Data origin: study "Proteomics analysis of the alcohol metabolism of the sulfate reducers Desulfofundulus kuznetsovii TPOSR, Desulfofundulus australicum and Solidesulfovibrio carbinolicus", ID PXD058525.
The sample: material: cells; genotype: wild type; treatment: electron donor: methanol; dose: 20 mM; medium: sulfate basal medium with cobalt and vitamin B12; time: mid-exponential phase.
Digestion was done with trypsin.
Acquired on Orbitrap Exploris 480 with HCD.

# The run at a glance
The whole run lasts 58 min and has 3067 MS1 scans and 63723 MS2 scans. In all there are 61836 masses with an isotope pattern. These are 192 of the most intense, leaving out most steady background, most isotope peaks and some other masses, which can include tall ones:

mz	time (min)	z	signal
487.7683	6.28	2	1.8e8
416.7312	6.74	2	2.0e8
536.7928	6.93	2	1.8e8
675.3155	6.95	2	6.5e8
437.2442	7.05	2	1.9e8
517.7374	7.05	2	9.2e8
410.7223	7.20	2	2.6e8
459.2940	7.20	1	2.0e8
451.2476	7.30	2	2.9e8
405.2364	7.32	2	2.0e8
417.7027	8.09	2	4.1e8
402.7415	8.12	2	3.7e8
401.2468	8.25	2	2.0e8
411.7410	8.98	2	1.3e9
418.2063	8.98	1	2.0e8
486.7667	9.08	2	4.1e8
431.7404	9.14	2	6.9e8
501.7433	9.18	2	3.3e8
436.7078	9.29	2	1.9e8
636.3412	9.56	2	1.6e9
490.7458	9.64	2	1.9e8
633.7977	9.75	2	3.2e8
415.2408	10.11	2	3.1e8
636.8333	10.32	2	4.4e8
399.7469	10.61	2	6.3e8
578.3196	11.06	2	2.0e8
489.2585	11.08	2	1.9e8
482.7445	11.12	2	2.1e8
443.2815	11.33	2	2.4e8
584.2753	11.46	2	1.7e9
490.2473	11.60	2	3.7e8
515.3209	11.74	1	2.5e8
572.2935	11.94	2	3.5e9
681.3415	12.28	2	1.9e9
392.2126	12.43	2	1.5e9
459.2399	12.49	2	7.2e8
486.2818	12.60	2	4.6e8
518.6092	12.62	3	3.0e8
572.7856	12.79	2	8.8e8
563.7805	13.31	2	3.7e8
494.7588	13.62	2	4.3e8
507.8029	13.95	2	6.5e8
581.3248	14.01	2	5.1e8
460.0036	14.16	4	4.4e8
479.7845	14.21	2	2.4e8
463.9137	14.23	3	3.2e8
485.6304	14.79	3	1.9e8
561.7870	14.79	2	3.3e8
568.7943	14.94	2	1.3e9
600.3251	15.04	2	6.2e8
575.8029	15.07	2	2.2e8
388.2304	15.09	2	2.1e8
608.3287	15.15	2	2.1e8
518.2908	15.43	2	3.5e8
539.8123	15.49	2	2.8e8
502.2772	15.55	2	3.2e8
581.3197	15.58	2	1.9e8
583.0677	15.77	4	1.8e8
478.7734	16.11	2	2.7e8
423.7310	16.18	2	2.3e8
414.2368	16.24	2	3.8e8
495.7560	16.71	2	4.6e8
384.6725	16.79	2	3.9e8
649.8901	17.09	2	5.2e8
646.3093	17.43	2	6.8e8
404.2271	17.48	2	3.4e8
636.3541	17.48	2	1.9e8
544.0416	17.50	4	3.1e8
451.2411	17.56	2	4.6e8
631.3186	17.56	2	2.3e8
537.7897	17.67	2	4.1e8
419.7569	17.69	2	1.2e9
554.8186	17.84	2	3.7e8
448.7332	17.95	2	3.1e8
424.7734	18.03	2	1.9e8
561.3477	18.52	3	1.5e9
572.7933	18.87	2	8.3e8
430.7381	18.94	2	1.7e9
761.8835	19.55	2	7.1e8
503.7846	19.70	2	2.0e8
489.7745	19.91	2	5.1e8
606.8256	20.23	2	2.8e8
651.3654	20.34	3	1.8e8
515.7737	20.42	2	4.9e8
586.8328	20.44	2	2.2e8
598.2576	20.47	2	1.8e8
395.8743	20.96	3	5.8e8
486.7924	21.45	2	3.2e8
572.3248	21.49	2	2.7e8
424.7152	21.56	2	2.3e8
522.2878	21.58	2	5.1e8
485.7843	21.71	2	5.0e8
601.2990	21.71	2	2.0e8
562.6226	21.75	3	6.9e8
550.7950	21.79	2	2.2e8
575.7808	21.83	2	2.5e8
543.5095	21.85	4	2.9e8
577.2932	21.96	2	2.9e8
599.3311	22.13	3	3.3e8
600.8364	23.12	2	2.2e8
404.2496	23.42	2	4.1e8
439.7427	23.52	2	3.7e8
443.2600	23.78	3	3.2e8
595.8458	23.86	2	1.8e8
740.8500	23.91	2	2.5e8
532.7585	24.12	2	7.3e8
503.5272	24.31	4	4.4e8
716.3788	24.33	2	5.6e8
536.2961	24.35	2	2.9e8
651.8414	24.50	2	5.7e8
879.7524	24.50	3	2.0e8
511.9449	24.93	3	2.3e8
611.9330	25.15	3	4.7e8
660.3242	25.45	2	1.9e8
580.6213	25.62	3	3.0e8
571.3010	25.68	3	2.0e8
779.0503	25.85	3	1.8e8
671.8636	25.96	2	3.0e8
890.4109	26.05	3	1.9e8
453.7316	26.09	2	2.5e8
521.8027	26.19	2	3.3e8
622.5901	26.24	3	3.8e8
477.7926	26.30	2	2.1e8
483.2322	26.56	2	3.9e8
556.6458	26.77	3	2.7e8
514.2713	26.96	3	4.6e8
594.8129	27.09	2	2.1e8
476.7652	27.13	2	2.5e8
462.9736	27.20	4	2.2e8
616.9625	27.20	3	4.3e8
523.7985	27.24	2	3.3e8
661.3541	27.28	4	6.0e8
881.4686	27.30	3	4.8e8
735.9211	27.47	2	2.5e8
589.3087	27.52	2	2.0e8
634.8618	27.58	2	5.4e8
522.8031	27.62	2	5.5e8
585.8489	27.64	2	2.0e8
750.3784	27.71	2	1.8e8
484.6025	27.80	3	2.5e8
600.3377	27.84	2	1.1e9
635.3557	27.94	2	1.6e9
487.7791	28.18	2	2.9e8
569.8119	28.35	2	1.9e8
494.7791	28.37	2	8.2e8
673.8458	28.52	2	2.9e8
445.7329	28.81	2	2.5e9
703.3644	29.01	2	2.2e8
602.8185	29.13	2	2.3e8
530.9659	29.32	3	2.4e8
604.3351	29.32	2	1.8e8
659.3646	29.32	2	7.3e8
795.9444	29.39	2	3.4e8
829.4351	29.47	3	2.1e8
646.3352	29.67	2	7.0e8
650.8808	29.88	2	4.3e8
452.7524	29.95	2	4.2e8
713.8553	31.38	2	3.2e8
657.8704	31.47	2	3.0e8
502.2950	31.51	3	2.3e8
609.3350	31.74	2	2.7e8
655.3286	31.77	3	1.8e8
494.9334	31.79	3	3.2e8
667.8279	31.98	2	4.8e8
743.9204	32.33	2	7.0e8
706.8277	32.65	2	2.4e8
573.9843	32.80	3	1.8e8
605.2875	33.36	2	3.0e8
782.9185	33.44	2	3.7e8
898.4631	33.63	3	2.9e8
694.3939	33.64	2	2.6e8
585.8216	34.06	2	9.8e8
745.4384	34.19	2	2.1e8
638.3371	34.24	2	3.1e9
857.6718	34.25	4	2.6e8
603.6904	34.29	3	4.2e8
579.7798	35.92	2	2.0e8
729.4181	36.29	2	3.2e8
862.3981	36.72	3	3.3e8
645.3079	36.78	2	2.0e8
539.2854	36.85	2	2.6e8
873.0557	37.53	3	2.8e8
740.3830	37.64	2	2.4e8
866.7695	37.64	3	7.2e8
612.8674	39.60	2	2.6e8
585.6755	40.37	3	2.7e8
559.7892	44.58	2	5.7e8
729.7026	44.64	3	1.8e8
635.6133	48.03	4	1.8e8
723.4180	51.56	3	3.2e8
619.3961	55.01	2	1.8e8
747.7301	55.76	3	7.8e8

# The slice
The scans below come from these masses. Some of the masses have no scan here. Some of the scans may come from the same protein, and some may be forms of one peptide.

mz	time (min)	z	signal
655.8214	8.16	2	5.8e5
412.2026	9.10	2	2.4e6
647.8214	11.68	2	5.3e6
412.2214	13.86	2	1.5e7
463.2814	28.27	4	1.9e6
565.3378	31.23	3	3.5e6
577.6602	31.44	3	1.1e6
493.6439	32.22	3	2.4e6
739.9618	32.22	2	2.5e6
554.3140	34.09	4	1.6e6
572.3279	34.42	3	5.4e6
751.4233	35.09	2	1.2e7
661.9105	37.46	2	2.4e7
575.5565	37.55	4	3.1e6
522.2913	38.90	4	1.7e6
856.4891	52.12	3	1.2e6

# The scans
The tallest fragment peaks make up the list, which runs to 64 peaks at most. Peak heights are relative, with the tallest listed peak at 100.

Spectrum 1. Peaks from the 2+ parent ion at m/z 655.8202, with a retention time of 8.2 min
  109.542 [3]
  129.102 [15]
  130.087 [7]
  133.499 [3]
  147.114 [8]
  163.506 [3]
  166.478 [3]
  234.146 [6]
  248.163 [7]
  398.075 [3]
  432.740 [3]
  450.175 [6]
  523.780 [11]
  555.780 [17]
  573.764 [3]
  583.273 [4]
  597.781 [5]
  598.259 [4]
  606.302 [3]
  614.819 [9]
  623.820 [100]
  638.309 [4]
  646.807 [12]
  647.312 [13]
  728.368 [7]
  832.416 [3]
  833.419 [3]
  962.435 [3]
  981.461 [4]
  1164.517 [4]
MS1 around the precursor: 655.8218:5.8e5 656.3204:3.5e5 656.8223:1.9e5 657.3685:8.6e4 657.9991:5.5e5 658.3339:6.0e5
Putative peptide: AELREESM(+15.99)TTK (99%)
Source protein: DNA-directed RNA polymerase subunit beta' (rpoC, A0A4P6HIE3, Solidesulfovibrio carbinolicus)
Peaks accounted for:
y1-H2O	129.102
y1-NH3	130.087
y1	147.114
y2	248.163
y9-CH4SO^2	523.780
y9^2	555.780
b10-H2O^2	573.764
y5	583.273
parent-CH4SO^2	623.820
parent-H2O^2	646.807
parent-NH3^2	647.312
b6	728.368
b8	962.435
b10	1164.517

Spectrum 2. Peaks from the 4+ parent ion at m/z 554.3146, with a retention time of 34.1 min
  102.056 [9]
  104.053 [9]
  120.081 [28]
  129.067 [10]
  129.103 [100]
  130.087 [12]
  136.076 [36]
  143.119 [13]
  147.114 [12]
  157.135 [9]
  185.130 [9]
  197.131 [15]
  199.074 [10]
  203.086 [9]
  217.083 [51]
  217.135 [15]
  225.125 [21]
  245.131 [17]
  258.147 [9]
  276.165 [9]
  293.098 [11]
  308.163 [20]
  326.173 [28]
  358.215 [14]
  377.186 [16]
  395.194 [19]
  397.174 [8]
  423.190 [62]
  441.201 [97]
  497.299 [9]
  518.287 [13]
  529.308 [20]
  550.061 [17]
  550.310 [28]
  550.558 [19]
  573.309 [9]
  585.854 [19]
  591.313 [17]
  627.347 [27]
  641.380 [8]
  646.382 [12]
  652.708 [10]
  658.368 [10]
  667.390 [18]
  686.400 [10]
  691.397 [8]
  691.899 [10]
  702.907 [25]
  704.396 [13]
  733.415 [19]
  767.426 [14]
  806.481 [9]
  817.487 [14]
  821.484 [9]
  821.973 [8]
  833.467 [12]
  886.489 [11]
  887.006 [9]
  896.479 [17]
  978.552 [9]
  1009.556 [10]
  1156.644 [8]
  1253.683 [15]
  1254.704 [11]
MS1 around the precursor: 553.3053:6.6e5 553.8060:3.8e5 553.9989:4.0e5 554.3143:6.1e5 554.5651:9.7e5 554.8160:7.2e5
Putative peptide: KMALELFKPFIYSKLEEK (99%)
Source protein: DNA-directed RNA polymerase subunit beta' (rpoC, A0A4P6HIE3, Solidesulfovibrio carbinolicus)
Peaks accounted for:
imm(E)	102.056
imm(M)	104.053
imm(F)	120.081
y1-H2O	129.103
y1-NH3	130.087
imm(Y)	136.076
y1	147.114
y2-H2O	258.147
internal PFI	358.215
y4	518.287
parent-NH3^4	550.061
parent-NH3^4 13C	550.310
parent-NH3^4 13C2	550.558
b5	573.309
y10^2	627.347
y5	646.382
b6	686.400
y11^2	691.397
y11^2 13C	691.899
y6	733.415
b7	833.467
y7	896.479
y8	1009.556
y9	1156.644
y10	1253.683

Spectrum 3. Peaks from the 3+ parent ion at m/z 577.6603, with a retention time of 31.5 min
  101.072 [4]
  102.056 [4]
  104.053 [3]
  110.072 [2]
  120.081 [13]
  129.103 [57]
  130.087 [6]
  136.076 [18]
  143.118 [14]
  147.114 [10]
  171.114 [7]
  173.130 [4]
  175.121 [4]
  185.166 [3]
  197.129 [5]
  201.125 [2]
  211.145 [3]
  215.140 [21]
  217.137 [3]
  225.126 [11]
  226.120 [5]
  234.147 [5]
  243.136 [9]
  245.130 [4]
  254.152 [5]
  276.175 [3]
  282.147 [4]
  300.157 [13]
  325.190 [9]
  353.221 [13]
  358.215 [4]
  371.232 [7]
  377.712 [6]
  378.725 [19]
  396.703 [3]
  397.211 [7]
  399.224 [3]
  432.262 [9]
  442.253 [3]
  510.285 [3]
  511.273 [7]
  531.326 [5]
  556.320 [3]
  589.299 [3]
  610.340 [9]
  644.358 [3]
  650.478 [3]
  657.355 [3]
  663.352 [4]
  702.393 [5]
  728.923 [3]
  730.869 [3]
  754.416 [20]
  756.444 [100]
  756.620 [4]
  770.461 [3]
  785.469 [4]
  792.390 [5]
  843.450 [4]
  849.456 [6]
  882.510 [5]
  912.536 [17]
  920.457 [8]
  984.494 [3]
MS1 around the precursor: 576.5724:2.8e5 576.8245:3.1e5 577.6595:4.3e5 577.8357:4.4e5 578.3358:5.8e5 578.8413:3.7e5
Putative peptide: KM(+15.99)ALELFKPFIYSK (99%)
Source protein: DNA-directed RNA polymerase subunit beta' (rpoC, A0A4P6HIE3, Solidesulfovibrio carbinolicus)
Peaks accounted for:
imm(E)	102.056
imm(M)	104.053
imm(F)	120.081
y1-H2O	129.103
y1-NH3	130.087
imm(Y)	136.076
y1	147.114
y2	234.147
internal PFI	358.215
y6^2	377.712
y3	397.211
b4-H2O	442.253
y4	510.285
b5	589.299
y5	657.355
b6	702.393
y6	754.416
b7	849.456
y7	882.510
Probable second peptide in the scan: ELGVPQVWVK [z=2] - b2 243.136, b3 300.157, b4 399.224, y3 432.262, y6 756.444, y8 912.536

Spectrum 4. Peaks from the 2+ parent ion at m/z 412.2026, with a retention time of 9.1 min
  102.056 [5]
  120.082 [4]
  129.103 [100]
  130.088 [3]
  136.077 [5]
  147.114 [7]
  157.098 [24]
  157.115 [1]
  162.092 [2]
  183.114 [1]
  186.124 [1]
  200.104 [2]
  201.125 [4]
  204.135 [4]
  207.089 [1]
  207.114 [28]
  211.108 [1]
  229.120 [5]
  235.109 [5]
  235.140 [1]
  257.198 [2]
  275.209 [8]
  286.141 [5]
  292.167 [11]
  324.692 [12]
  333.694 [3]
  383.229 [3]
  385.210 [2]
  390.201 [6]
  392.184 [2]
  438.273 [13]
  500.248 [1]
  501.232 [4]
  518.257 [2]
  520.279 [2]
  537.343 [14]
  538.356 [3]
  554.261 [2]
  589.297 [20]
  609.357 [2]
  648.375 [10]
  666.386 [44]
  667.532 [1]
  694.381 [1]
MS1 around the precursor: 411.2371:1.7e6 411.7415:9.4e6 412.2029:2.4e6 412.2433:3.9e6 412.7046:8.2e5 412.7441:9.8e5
Putative peptide: SFAQGEGK (99%)
Source protein: DNA-directed RNA polymerase subunit beta' (rpoC, A0A4P6HIE3, Solidesulfovibrio carbinolicus)
Peaks accounted for:
imm(E)	102.056
imm(F)	120.082
y1-H2O	129.103
y1-NH3	130.088
y1	147.114
y2-H2O	186.124
y2	204.135
a2	207.114
b2	235.109
y4	390.201
y5-H2O	500.248
y5-NH3	501.232
y5	518.257
y6	589.297
Probable second peptide in the scan: GVEVYKK [z=2] - b2 157.098, y2 275.209, b3 286.141, b4 385.210, y3 438.273, y4 537.343, y5 666.386

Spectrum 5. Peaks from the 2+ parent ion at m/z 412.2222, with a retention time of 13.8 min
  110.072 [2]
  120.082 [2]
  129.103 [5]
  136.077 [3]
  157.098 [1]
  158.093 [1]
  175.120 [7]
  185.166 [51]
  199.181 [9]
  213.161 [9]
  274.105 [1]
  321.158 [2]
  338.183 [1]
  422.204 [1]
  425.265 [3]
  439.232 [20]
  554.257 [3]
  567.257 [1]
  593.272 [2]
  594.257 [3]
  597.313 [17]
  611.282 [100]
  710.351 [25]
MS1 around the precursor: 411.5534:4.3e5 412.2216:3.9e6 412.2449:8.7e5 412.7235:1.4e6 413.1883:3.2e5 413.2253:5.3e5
Putative peptide: LVGDTYR (99%)
Source protein: DNA-directed RNA polymerase subunit beta' (rpoC, A0A4P6HIE3, Solidesulfovibrio carbinolicus)
Peaks accounted for:
internal VG-CO	129.103
imm(Y)	136.077
internal VG	157.098
y1-NH3	158.093
y1	175.120
a2	185.166
b2	213.161
internal GDT	274.105
y2-NH3	321.158
y2	338.183
y3-NH3	422.204
y3	439.232
y4	554.257
y5-H2O	593.272
y5-NH3	594.257
y5	611.282
y6	710.351

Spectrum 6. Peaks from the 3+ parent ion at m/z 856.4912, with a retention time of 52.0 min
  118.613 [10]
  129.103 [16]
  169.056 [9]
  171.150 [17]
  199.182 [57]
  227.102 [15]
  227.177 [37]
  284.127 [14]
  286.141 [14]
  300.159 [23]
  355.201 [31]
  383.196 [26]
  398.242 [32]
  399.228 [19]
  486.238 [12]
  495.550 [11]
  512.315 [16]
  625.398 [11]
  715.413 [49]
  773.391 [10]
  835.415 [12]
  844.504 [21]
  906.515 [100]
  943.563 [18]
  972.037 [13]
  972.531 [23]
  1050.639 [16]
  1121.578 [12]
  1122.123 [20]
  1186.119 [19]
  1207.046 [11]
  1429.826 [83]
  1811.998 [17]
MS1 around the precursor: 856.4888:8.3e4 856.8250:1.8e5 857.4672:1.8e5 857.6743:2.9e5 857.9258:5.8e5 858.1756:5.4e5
Putative peptide: IIVGELMPEGVPFELVNTVLNKR (90%)
Source protein: DNA-directed RNA polymerase subunit beta' (rpoC, A0A4P6HIE3, Solidesulfovibrio carbinolicus)
Peaks accounted for:
a2	199.182
internal PE	227.102
b2	227.177
internal PEG	284.127
internal VGE	286.141
internal GEL	300.159
internal PEGV	383.196
internal IVGE	399.228
b5	512.315
b6	625.398
y12^2	715.413
y7	844.504
y16^2	906.515
y8	943.563
y17^2	972.037
y17^2 13C	972.531
y20^2	1121.578
y12	1429.826
y16	1811.998

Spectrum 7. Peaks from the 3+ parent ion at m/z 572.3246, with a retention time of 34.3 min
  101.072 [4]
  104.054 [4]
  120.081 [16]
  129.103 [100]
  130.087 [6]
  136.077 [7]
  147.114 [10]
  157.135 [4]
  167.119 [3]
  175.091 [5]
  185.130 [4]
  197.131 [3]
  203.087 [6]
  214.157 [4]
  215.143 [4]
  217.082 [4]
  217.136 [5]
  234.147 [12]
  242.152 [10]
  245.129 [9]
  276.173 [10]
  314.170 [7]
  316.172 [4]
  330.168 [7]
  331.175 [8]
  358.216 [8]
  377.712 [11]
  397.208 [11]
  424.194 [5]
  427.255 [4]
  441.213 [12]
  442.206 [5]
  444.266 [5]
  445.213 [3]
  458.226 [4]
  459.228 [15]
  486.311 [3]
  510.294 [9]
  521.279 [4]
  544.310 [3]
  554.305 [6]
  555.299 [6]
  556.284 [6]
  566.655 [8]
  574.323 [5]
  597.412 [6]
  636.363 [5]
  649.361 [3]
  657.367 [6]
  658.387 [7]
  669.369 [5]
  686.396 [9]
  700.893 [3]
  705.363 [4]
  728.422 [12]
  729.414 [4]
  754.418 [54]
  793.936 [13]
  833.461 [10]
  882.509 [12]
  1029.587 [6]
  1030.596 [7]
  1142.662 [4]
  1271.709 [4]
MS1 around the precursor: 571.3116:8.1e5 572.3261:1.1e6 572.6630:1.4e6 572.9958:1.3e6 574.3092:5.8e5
Relative to scan 3, this peptide measures about 16.01 Da lighter. Shared peaks include that scan's y1, y2, y3, y4, y5, y6, y6^2 and y7. Shifted by that mass: scan 3's b6 to 686.396, b7 to 833.461.
Putative peptide: KMALELFKPFIYSK (90%)
Source protein: DNA-directed RNA polymerase subunit beta' (rpoC, A0A4P6HIE3, Solidesulfovibrio carbinolicus)
Peaks accounted for:
imm(M)	104.054
imm(F)	120.081
y1-H2O	129.103
y1-NH3	130.087
imm(Y)	136.077
y1	147.114
internal AL-CO	157.135
internal MA-CO	175.091
internal AL	185.130
internal MA	203.087
internal PF-CO	217.136
y2	234.147
internal PF	245.129
internal FK	276.173
internal ALE	314.170
internal MAL	316.172
b3	331.175
internal PFI	358.216
y6^2	377.712
y3	397.208
internal ALEL	427.255
b4	444.266
internal MALE	445.213
internal LFKP	486.311
y4	510.294
internal PFIY	521.279
b5-H2O	555.299
b5-NH3	556.284
parent-NH3^3	566.655
y10^2	636.363
y5	657.367
b6-NH3	669.369
b6	686.396
y12^2	728.422
y6	754.418
y13^2	793.936
b7	833.461
y7	882.509
y8	1029.587
y8 13C	1030.596
y9	1142.662
y10	1271.709

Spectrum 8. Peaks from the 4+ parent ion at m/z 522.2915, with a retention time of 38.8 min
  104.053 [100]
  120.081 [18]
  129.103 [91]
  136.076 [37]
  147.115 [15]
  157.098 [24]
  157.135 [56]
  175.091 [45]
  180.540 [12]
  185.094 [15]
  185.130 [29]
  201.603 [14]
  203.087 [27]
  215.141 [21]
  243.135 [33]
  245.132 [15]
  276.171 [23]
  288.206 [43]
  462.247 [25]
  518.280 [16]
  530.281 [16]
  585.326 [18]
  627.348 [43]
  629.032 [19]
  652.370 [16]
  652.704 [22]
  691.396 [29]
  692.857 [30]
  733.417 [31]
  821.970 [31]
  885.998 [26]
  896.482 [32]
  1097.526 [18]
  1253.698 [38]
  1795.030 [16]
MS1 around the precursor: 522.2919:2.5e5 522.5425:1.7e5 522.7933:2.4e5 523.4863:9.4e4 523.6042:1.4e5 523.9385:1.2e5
Relative to scan 2, the neutral mass is about 128.09 Da lighter. Recurring here: scan 2's y1, y6, y7, y10, y10^2 and y11^2.
Putative peptide: MALELFKPFIYSKLEEK (99%)
Source protein: DNA-directed RNA polymerase subunit beta' (rpoC, A0A4P6HIE3, Solidesulfovibrio carbinolicus)
Peaks accounted for:
imm(M)	104.053
imm(F)	120.081
y1-H2O	129.103
imm(Y)	136.076
y1	147.115
internal AL-CO	157.135
a2	175.091
internal AL	185.130
b2	203.087
internal LE-CO	215.141
internal LE	243.135
internal PF	245.132
y10^2	627.348
y16^3	652.370
y16^3 13C	652.704
y11^2	691.396
y6	733.417
y14^2	885.998
y7	896.482
y10	1253.698

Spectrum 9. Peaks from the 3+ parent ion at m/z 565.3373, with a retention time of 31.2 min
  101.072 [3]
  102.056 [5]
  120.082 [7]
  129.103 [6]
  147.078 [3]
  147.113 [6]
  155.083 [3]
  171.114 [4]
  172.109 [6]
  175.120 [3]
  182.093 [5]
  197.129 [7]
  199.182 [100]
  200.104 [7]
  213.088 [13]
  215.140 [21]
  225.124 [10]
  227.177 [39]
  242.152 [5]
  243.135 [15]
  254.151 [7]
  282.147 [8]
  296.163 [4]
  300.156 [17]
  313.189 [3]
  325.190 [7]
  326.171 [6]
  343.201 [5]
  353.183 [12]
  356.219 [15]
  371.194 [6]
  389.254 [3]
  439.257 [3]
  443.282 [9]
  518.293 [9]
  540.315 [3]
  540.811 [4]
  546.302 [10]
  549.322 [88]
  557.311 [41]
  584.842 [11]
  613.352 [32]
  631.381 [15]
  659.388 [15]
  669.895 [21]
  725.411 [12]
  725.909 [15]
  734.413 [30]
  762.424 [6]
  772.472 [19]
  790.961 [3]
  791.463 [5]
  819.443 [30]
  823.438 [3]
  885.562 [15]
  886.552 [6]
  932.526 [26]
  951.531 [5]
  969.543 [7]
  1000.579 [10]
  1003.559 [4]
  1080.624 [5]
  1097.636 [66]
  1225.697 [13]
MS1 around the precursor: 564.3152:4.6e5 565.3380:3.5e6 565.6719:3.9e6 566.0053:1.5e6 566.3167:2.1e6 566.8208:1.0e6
Putative peptide: LIELGAPDIIIRNEK (99%)
Source protein: DNA-directed RNA polymerase subunit beta' (rpoC, A0A4P6HIE3, Solidesulfovibrio carbinolicus)
Peaks accounted for:
imm(E)	102.056
y1-H2O	129.103
y1	147.113
internal LG	171.114
a2	199.182
internal PD	213.088
internal IE-CO	215.140
internal IE-H2O	225.124
b2	227.177
internal LGA	242.152
internal IE	243.135
internal ELG-H2O	282.147
internal ELG	300.156
internal PDI	326.171
b3	356.219
internal ELGA	371.194
internal PDII	439.257
y7^2	443.282
y9-H2O^2	540.315
y9-NH3^2	540.811
y4	546.302
y9^2	549.322
y10^2	584.842
y11^2	613.352
y5	659.388
y12^2	669.895
y13-H2O^2	725.411
y13-NH3^2	725.909
y13^2	734.413
y6	772.472
y14^2	790.961
y14^2 13C	791.463
y7	885.562
y8	1000.579
y9	1097.636
y11	1225.697
Probable second peptide in the scan: QALGMLETLR [z=2] - y1 175.120, b2 200.104, b3 313.189, y3 389.254, y4 518.293, y5 631.381, y6 762.424, y7 819.443, y8 932.526, y9 1003.559

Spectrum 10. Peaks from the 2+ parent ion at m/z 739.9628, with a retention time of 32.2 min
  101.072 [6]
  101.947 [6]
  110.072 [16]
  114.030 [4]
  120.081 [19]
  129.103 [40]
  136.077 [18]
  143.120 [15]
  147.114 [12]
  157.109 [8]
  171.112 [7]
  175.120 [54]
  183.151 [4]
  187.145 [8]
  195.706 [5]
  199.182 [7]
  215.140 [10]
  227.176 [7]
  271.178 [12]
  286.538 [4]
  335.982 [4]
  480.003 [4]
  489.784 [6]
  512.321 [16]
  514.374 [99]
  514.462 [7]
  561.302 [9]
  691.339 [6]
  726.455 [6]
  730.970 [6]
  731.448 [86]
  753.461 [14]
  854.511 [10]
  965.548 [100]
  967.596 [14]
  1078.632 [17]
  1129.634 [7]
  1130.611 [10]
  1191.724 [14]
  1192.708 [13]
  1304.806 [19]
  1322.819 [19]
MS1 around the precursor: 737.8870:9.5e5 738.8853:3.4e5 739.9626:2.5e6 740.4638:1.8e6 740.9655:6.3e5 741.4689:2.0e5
Putative peptide: RLIELGAPDIIIR (99%)
Source protein: DNA-directed RNA polymerase subunit beta' (rpoC, A0A4P6HIE3, Solidesulfovibrio carbinolicus)
Peaks accounted for:
internal LG-CO	143.120
y1-H2O	157.109
internal LG	171.112
y1	175.120
internal LI-CO	199.182
internal LI	227.176
y2-NH3	271.178
b4	512.321
y4	514.374
y6	726.455
parent-NH3^2	731.448
b7	753.461
y8	854.511
b9	965.548
y9	967.596
b10	1078.632
b11	1191.724
y11-NH3	1192.708
b12	1304.806
y12	1322.819

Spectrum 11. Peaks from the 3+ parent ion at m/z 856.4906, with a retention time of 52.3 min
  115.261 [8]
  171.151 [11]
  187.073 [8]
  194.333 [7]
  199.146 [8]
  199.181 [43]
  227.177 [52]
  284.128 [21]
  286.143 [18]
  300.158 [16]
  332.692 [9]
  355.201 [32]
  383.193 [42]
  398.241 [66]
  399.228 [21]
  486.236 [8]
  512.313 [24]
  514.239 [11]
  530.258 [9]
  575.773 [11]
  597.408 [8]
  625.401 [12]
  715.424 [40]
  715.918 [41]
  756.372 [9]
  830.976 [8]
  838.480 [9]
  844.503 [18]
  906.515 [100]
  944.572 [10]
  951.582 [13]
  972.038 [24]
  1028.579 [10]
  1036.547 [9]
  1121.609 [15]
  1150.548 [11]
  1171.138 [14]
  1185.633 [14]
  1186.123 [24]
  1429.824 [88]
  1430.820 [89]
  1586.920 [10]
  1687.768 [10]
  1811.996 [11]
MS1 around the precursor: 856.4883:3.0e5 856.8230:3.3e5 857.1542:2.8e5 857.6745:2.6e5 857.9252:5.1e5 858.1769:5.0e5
The same precursor as scan 6 and at about the same time. Recurring here: scan 6's b5, b6, y7, y12, y12^2, y16, y16^2 and y17^2.
Putative peptide: IIVGELMPEGVPFELVNTVLNKR (90%)
Source protein: DNA-directed RNA polymerase subunit beta' (rpoC, A0A4P6HIE3, Solidesulfovibrio carbinolicus)
Peaks accounted for:
internal GE	187.073
a2	199.181
b2	227.177
internal PEG	284.128
internal VGE	286.143
internal GEL	300.158
internal PEGV	383.193
internal IVGE	399.228
b5	512.313
b6	625.401
y12^2	715.424
y7	844.503
y16^2	906.515
y17^2	972.038
y18^2	1028.579
y20^2	1121.609
y21^2	1171.138
y12	1429.824
y12 13C	1430.820
y16	1811.996

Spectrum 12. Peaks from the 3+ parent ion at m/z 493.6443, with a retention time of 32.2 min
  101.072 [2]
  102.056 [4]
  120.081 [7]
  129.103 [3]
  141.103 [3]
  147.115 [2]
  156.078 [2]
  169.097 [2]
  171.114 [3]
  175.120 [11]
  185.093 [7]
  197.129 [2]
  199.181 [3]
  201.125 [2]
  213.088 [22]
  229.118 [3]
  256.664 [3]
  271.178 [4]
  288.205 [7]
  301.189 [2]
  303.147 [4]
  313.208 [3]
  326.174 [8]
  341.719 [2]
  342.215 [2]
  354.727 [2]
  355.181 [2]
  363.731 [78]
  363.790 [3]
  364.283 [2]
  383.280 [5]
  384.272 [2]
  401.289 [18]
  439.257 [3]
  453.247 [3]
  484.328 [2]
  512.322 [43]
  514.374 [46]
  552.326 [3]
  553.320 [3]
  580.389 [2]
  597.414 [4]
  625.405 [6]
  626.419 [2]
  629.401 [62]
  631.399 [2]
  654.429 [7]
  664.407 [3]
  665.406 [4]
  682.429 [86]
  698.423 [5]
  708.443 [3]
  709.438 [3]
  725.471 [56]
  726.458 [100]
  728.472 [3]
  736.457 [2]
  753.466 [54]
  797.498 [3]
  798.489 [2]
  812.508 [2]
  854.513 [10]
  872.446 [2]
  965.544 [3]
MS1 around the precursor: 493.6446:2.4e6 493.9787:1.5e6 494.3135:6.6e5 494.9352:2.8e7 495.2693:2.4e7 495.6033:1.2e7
Same neutral mass as scan 10, in a different charge state and at about the same time. Shared peaks include that scan's b4, b7, b9, y1, y4, y6 and y8.
Putative peptide: RLIELGAPDIIIR (99%)
Source protein: DNA-directed RNA polymerase subunit beta' (rpoC, A0A4P6HIE3, Solidesulfovibrio carbinolicus)
Peaks accounted for:
imm(E)	102.056
internal AP-CO	141.103
internal AP	169.097
internal LG	171.114
y1	175.120
internal PD-CO	185.093
internal DI-CO	201.125
internal PD	213.088
internal DI	229.118
b4^2	256.664
y2-NH3	271.178
y2	288.205
b5^2	313.208
internal PDI	326.174
b6^2	341.719
y6-H2O^2	354.727
y6^2	363.731
b3	383.280
y3	401.289
internal PDII	439.257
a4	484.328
b4	512.322
y4	514.374
a5	597.414
b5	625.405
y5	629.401
a6	654.429
b6-NH3	665.406
b6	682.429
y6-H2O	708.443
a7	725.471
y6	726.458
b7	753.466
y7	797.498
y8	854.513
b9	965.544

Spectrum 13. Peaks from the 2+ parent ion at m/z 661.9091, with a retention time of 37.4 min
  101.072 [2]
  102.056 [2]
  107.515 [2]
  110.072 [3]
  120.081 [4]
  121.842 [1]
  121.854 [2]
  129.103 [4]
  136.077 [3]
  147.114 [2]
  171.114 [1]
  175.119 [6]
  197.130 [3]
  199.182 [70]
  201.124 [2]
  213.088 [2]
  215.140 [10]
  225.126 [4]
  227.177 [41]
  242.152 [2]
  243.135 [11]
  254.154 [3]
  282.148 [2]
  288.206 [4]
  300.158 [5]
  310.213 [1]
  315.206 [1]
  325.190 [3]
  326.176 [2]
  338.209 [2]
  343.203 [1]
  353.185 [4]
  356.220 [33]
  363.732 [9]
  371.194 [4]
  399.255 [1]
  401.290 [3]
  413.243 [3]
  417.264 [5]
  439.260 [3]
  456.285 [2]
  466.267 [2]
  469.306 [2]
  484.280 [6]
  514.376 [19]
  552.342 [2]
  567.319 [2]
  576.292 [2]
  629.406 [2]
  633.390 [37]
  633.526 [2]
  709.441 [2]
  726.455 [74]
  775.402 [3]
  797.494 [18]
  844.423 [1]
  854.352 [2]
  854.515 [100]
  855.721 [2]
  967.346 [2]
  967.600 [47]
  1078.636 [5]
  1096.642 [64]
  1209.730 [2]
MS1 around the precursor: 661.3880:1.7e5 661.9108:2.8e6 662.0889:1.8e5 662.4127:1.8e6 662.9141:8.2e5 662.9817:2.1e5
Relative to scan 10, this peptide measures about 156.11 Da lighter. Shared peaks include that scan's y1, y4, y6, y8 and y9. Shifted by that mass: scan 10's b4 to 356.220 (b3 here).
Putative peptide: LIELGAPDIIIR (99%)
Source protein: DNA-directed RNA polymerase subunit beta' (rpoC, A0A4P6HIE3, Solidesulfovibrio carbinolicus)
Peaks accounted for:
imm(E)	102.056
internal LG	171.114
y1	175.119
a2	199.182
internal PD	213.088
internal IE-CO	215.140
internal IE-H2O	225.126
b2	227.177
internal LGA	242.152
internal IE	243.135
internal ELG-H2O	282.148
y2	288.206
internal ELG	300.158
internal PDI	326.176
b3-H2O	338.209
b3	356.220
y6^2	363.732
internal ELGA	371.194
y7^2	399.255
y3	401.290
internal IELG	413.243
internal PDII	439.260
b4	469.306
y4	514.376
internal PDIII	552.342
y5	629.406
y6	726.455
y7	797.494
y8	854.515
y9	967.600
y10-H2O	1078.636
y10	1096.642
y11	1209.730

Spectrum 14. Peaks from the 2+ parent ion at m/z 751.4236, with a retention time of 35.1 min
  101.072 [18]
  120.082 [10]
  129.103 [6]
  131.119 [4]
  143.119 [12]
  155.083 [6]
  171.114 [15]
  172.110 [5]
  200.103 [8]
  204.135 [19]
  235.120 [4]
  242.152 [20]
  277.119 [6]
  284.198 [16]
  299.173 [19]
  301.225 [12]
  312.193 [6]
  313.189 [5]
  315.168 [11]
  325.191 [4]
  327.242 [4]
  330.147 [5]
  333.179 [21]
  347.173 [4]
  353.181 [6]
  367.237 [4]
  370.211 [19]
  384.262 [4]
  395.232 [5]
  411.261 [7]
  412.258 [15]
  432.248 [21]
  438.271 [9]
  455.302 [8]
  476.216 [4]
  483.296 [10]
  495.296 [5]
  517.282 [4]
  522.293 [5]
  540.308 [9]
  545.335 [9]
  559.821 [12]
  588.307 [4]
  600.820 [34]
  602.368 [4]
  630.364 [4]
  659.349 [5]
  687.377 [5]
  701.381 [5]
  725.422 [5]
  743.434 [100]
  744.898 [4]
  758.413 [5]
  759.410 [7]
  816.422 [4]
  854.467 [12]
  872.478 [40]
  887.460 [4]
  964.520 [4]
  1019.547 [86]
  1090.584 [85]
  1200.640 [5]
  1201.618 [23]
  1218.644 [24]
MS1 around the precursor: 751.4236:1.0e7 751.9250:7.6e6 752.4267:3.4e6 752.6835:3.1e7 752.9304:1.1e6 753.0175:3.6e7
Putative peptide: LGIQAFEPTLVEGK (99%)
Source protein: DNA-directed RNA polymerase subunit beta' (rpoC, A0A4P6HIE3, Solidesulfovibrio carbinolicus)
Peaks accounted for:
imm(Q)	101.072
imm(F)	120.082
y1-H2O	129.103
a2	143.119
b2	171.114
internal QA-CO	172.110
internal QA	200.103
y2	204.135
internal IQ	242.152
internal FE	277.119
b3	284.198
internal GIQ	299.173
internal PTL	312.193
internal IQA	313.189
y3-H2O	315.168
y3	333.179
internal QAF	347.173
internal GIQA	370.211
a4	384.262
b4-NH3	395.232
internal PTLV	411.261
b4	412.258
y4	432.248
a5	455.302
internal QAFE	476.216
b5	483.296
internal PTLVE	540.308
y5	545.335
y11-H2O^2	600.820
a6	602.368
b6	630.364
y7-H2O	725.422
y7	743.434
b7	759.410
y8-H2O	854.467
y8	872.478
y9	1019.547
y10	1090.584
y11-H2O	1200.640
y11-NH3	1201.618
y11	1218.644

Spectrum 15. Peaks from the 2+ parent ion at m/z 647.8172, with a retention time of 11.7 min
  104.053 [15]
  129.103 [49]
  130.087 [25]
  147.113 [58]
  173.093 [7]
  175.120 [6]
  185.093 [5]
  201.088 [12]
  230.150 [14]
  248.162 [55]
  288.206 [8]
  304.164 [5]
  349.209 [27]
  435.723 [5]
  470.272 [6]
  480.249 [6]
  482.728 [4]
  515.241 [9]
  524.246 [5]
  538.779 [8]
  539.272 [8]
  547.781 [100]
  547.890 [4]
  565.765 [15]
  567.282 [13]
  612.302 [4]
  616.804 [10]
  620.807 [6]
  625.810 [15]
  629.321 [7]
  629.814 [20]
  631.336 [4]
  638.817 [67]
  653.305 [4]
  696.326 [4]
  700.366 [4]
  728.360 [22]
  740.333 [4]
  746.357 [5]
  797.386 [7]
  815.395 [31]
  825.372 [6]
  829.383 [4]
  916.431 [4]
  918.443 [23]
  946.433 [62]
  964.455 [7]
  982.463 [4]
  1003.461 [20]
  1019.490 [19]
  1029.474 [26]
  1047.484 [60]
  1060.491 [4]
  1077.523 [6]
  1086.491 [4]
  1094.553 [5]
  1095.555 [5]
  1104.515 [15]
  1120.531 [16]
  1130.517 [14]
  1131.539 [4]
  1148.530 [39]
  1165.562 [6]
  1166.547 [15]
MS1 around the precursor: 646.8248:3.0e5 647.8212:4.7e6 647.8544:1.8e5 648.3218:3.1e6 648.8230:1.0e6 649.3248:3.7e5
Against scan 1, the neutral mass is about 16.01 Da lighter. Shared peaks include scan 1's b6, y1 and y2. Moved by the same mass, divided by the ion's charge: scan 1's b8 to 946.433, b10 to 1148.530, y9^2 to 547.781.
Putative peptide: AELREESMTTK (90%)
Source protein: DNA-directed RNA polymerase subunit beta' (rpoC, A0A4P6HIE3, Solidesulfovibrio carbinolicus)
Peaks accounted for:
imm(M)	104.053
y1-H2O	129.103
y1-NH3	130.087
y1	147.113
a2	173.093
b2	201.088
y2-H2O	230.150
y2	248.162
y3	349.209
b4	470.272
y4	480.249
y8-NH3^2	482.728
b9-H2O^2	515.241
b9^2	524.246
y9-H2O^2	538.779
y9-NH3^2	539.272
y9^2	547.781
b10-H2O^2	565.765
y5	567.282
y10^2	612.302
parent-H2O^2	638.817
y6	696.326
a6	700.366
b6	728.360
b7-H2O	797.386
b7	815.395
y7	825.372
a8	918.443
b8	946.433
a9	1019.490
b9-H2O	1029.474
b9	1047.484
y9-NH3	1077.523
y9	1094.553
y9 13C	1095.555
a10	1120.531
b10-H2O	1130.517
b10	1148.530

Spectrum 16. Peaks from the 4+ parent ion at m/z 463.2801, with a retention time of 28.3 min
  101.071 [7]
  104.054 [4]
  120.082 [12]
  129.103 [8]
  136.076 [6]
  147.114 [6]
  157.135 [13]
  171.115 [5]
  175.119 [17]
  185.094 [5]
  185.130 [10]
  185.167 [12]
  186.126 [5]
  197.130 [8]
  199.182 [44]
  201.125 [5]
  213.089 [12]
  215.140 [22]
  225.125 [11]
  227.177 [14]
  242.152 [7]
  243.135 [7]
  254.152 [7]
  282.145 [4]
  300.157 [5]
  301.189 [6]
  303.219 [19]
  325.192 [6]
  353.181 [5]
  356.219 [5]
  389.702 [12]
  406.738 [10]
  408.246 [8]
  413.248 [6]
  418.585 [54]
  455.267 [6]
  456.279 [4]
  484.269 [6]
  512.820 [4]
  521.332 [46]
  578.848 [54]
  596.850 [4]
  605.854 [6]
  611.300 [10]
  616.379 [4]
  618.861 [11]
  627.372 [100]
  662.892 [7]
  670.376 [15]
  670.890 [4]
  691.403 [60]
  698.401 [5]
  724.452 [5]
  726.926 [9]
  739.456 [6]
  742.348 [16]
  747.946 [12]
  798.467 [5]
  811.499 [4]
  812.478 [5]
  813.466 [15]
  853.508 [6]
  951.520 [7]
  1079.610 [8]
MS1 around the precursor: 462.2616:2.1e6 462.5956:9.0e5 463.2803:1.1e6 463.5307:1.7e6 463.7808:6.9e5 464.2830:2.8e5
Against scan 9, the neutral mass is about 156.10 Da heavier. Shared peaks include that scan's b2 and b3. Moved by the same mass, divided by the ion's charge: that scan's y1 to 303.219 (y2 here), y7^2 to 521.332 (y8^2 here), y9^2 to 627.372 (y10^2 here), y10^2 to 662.892 (y11^2 here), y11^2 to 691.403 (y12^2 here).
Putative peptide: LIELGAPDIIIRNEKR (99%)
Source protein: DNA-directed RNA polymerase subunit beta' (rpoC, A0A4P6HIE3, Solidesulfovibrio carbinolicus)
Peaks accounted for:
internal LG	171.115
y1	175.119
internal PD-CO	185.094
a2	199.182
internal PD	213.089
internal IE-CO	215.140
internal IE-H2O	225.125
b2	227.177
internal LGA	242.152
internal IE	243.135
internal ELG-H2O	282.145
internal ELG	300.157
y2	303.219
b3	356.219
y14^4	406.738
y6^2	408.246
y10^3	418.585
y7-NH3^2	456.279
y8-NH3^2	512.820
y8^2	521.332
y9^2	578.848
y10-NH3^2	618.861
y10^2	627.372
y11^2	662.892
y12^2	691.403
y13^2	747.946
y6-NH3	798.467
y14^2	812.478

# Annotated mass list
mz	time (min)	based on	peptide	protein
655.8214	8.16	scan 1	AELREESM(+15.99)TTK	rpoC
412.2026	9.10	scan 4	SFAQGEGK	rpoC
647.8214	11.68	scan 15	AELREESMTTK	rpoC
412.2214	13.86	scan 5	LVGDTYR	rpoC
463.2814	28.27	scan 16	LIELGAPDIIIRNEKR	rpoC
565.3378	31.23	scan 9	LIELGAPDIIIRNEK	rpoC
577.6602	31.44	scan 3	KM(+15.99)ALELFKPFIYSK	rpoC
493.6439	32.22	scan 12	RLIELGAPDIIIR	rpoC
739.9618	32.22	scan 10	RLIELGAPDIIIR	rpoC
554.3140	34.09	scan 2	KMALELFKPFIYSKLEEK	rpoC
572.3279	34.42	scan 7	KMALELFKPFIYSK	rpoC
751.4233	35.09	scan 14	LGIQAFEPTLVEGK	rpoC
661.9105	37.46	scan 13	LIELGAPDIIIR	rpoC
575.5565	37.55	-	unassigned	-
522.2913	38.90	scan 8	MALELFKPFIYSKLEEK	rpoC
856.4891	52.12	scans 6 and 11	IIVGELMPEGVPFELVNTVLNKR	rpoC

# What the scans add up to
- Scans 1, 2, 3, 4, 5, 6, 7, 8, 9, 10, 11, 12, 13, 14, 15 and 16: 12 peptides of DNA-directed RNA polymerase subunit beta' (rpoC, A0A4P6HIE3, Solidesulfovibrio carbinolicus). These scans cover residues 206-216, 288-304, 378-395, 439-452, 525-532, 571-593 and 598-604 of its 1388 residues.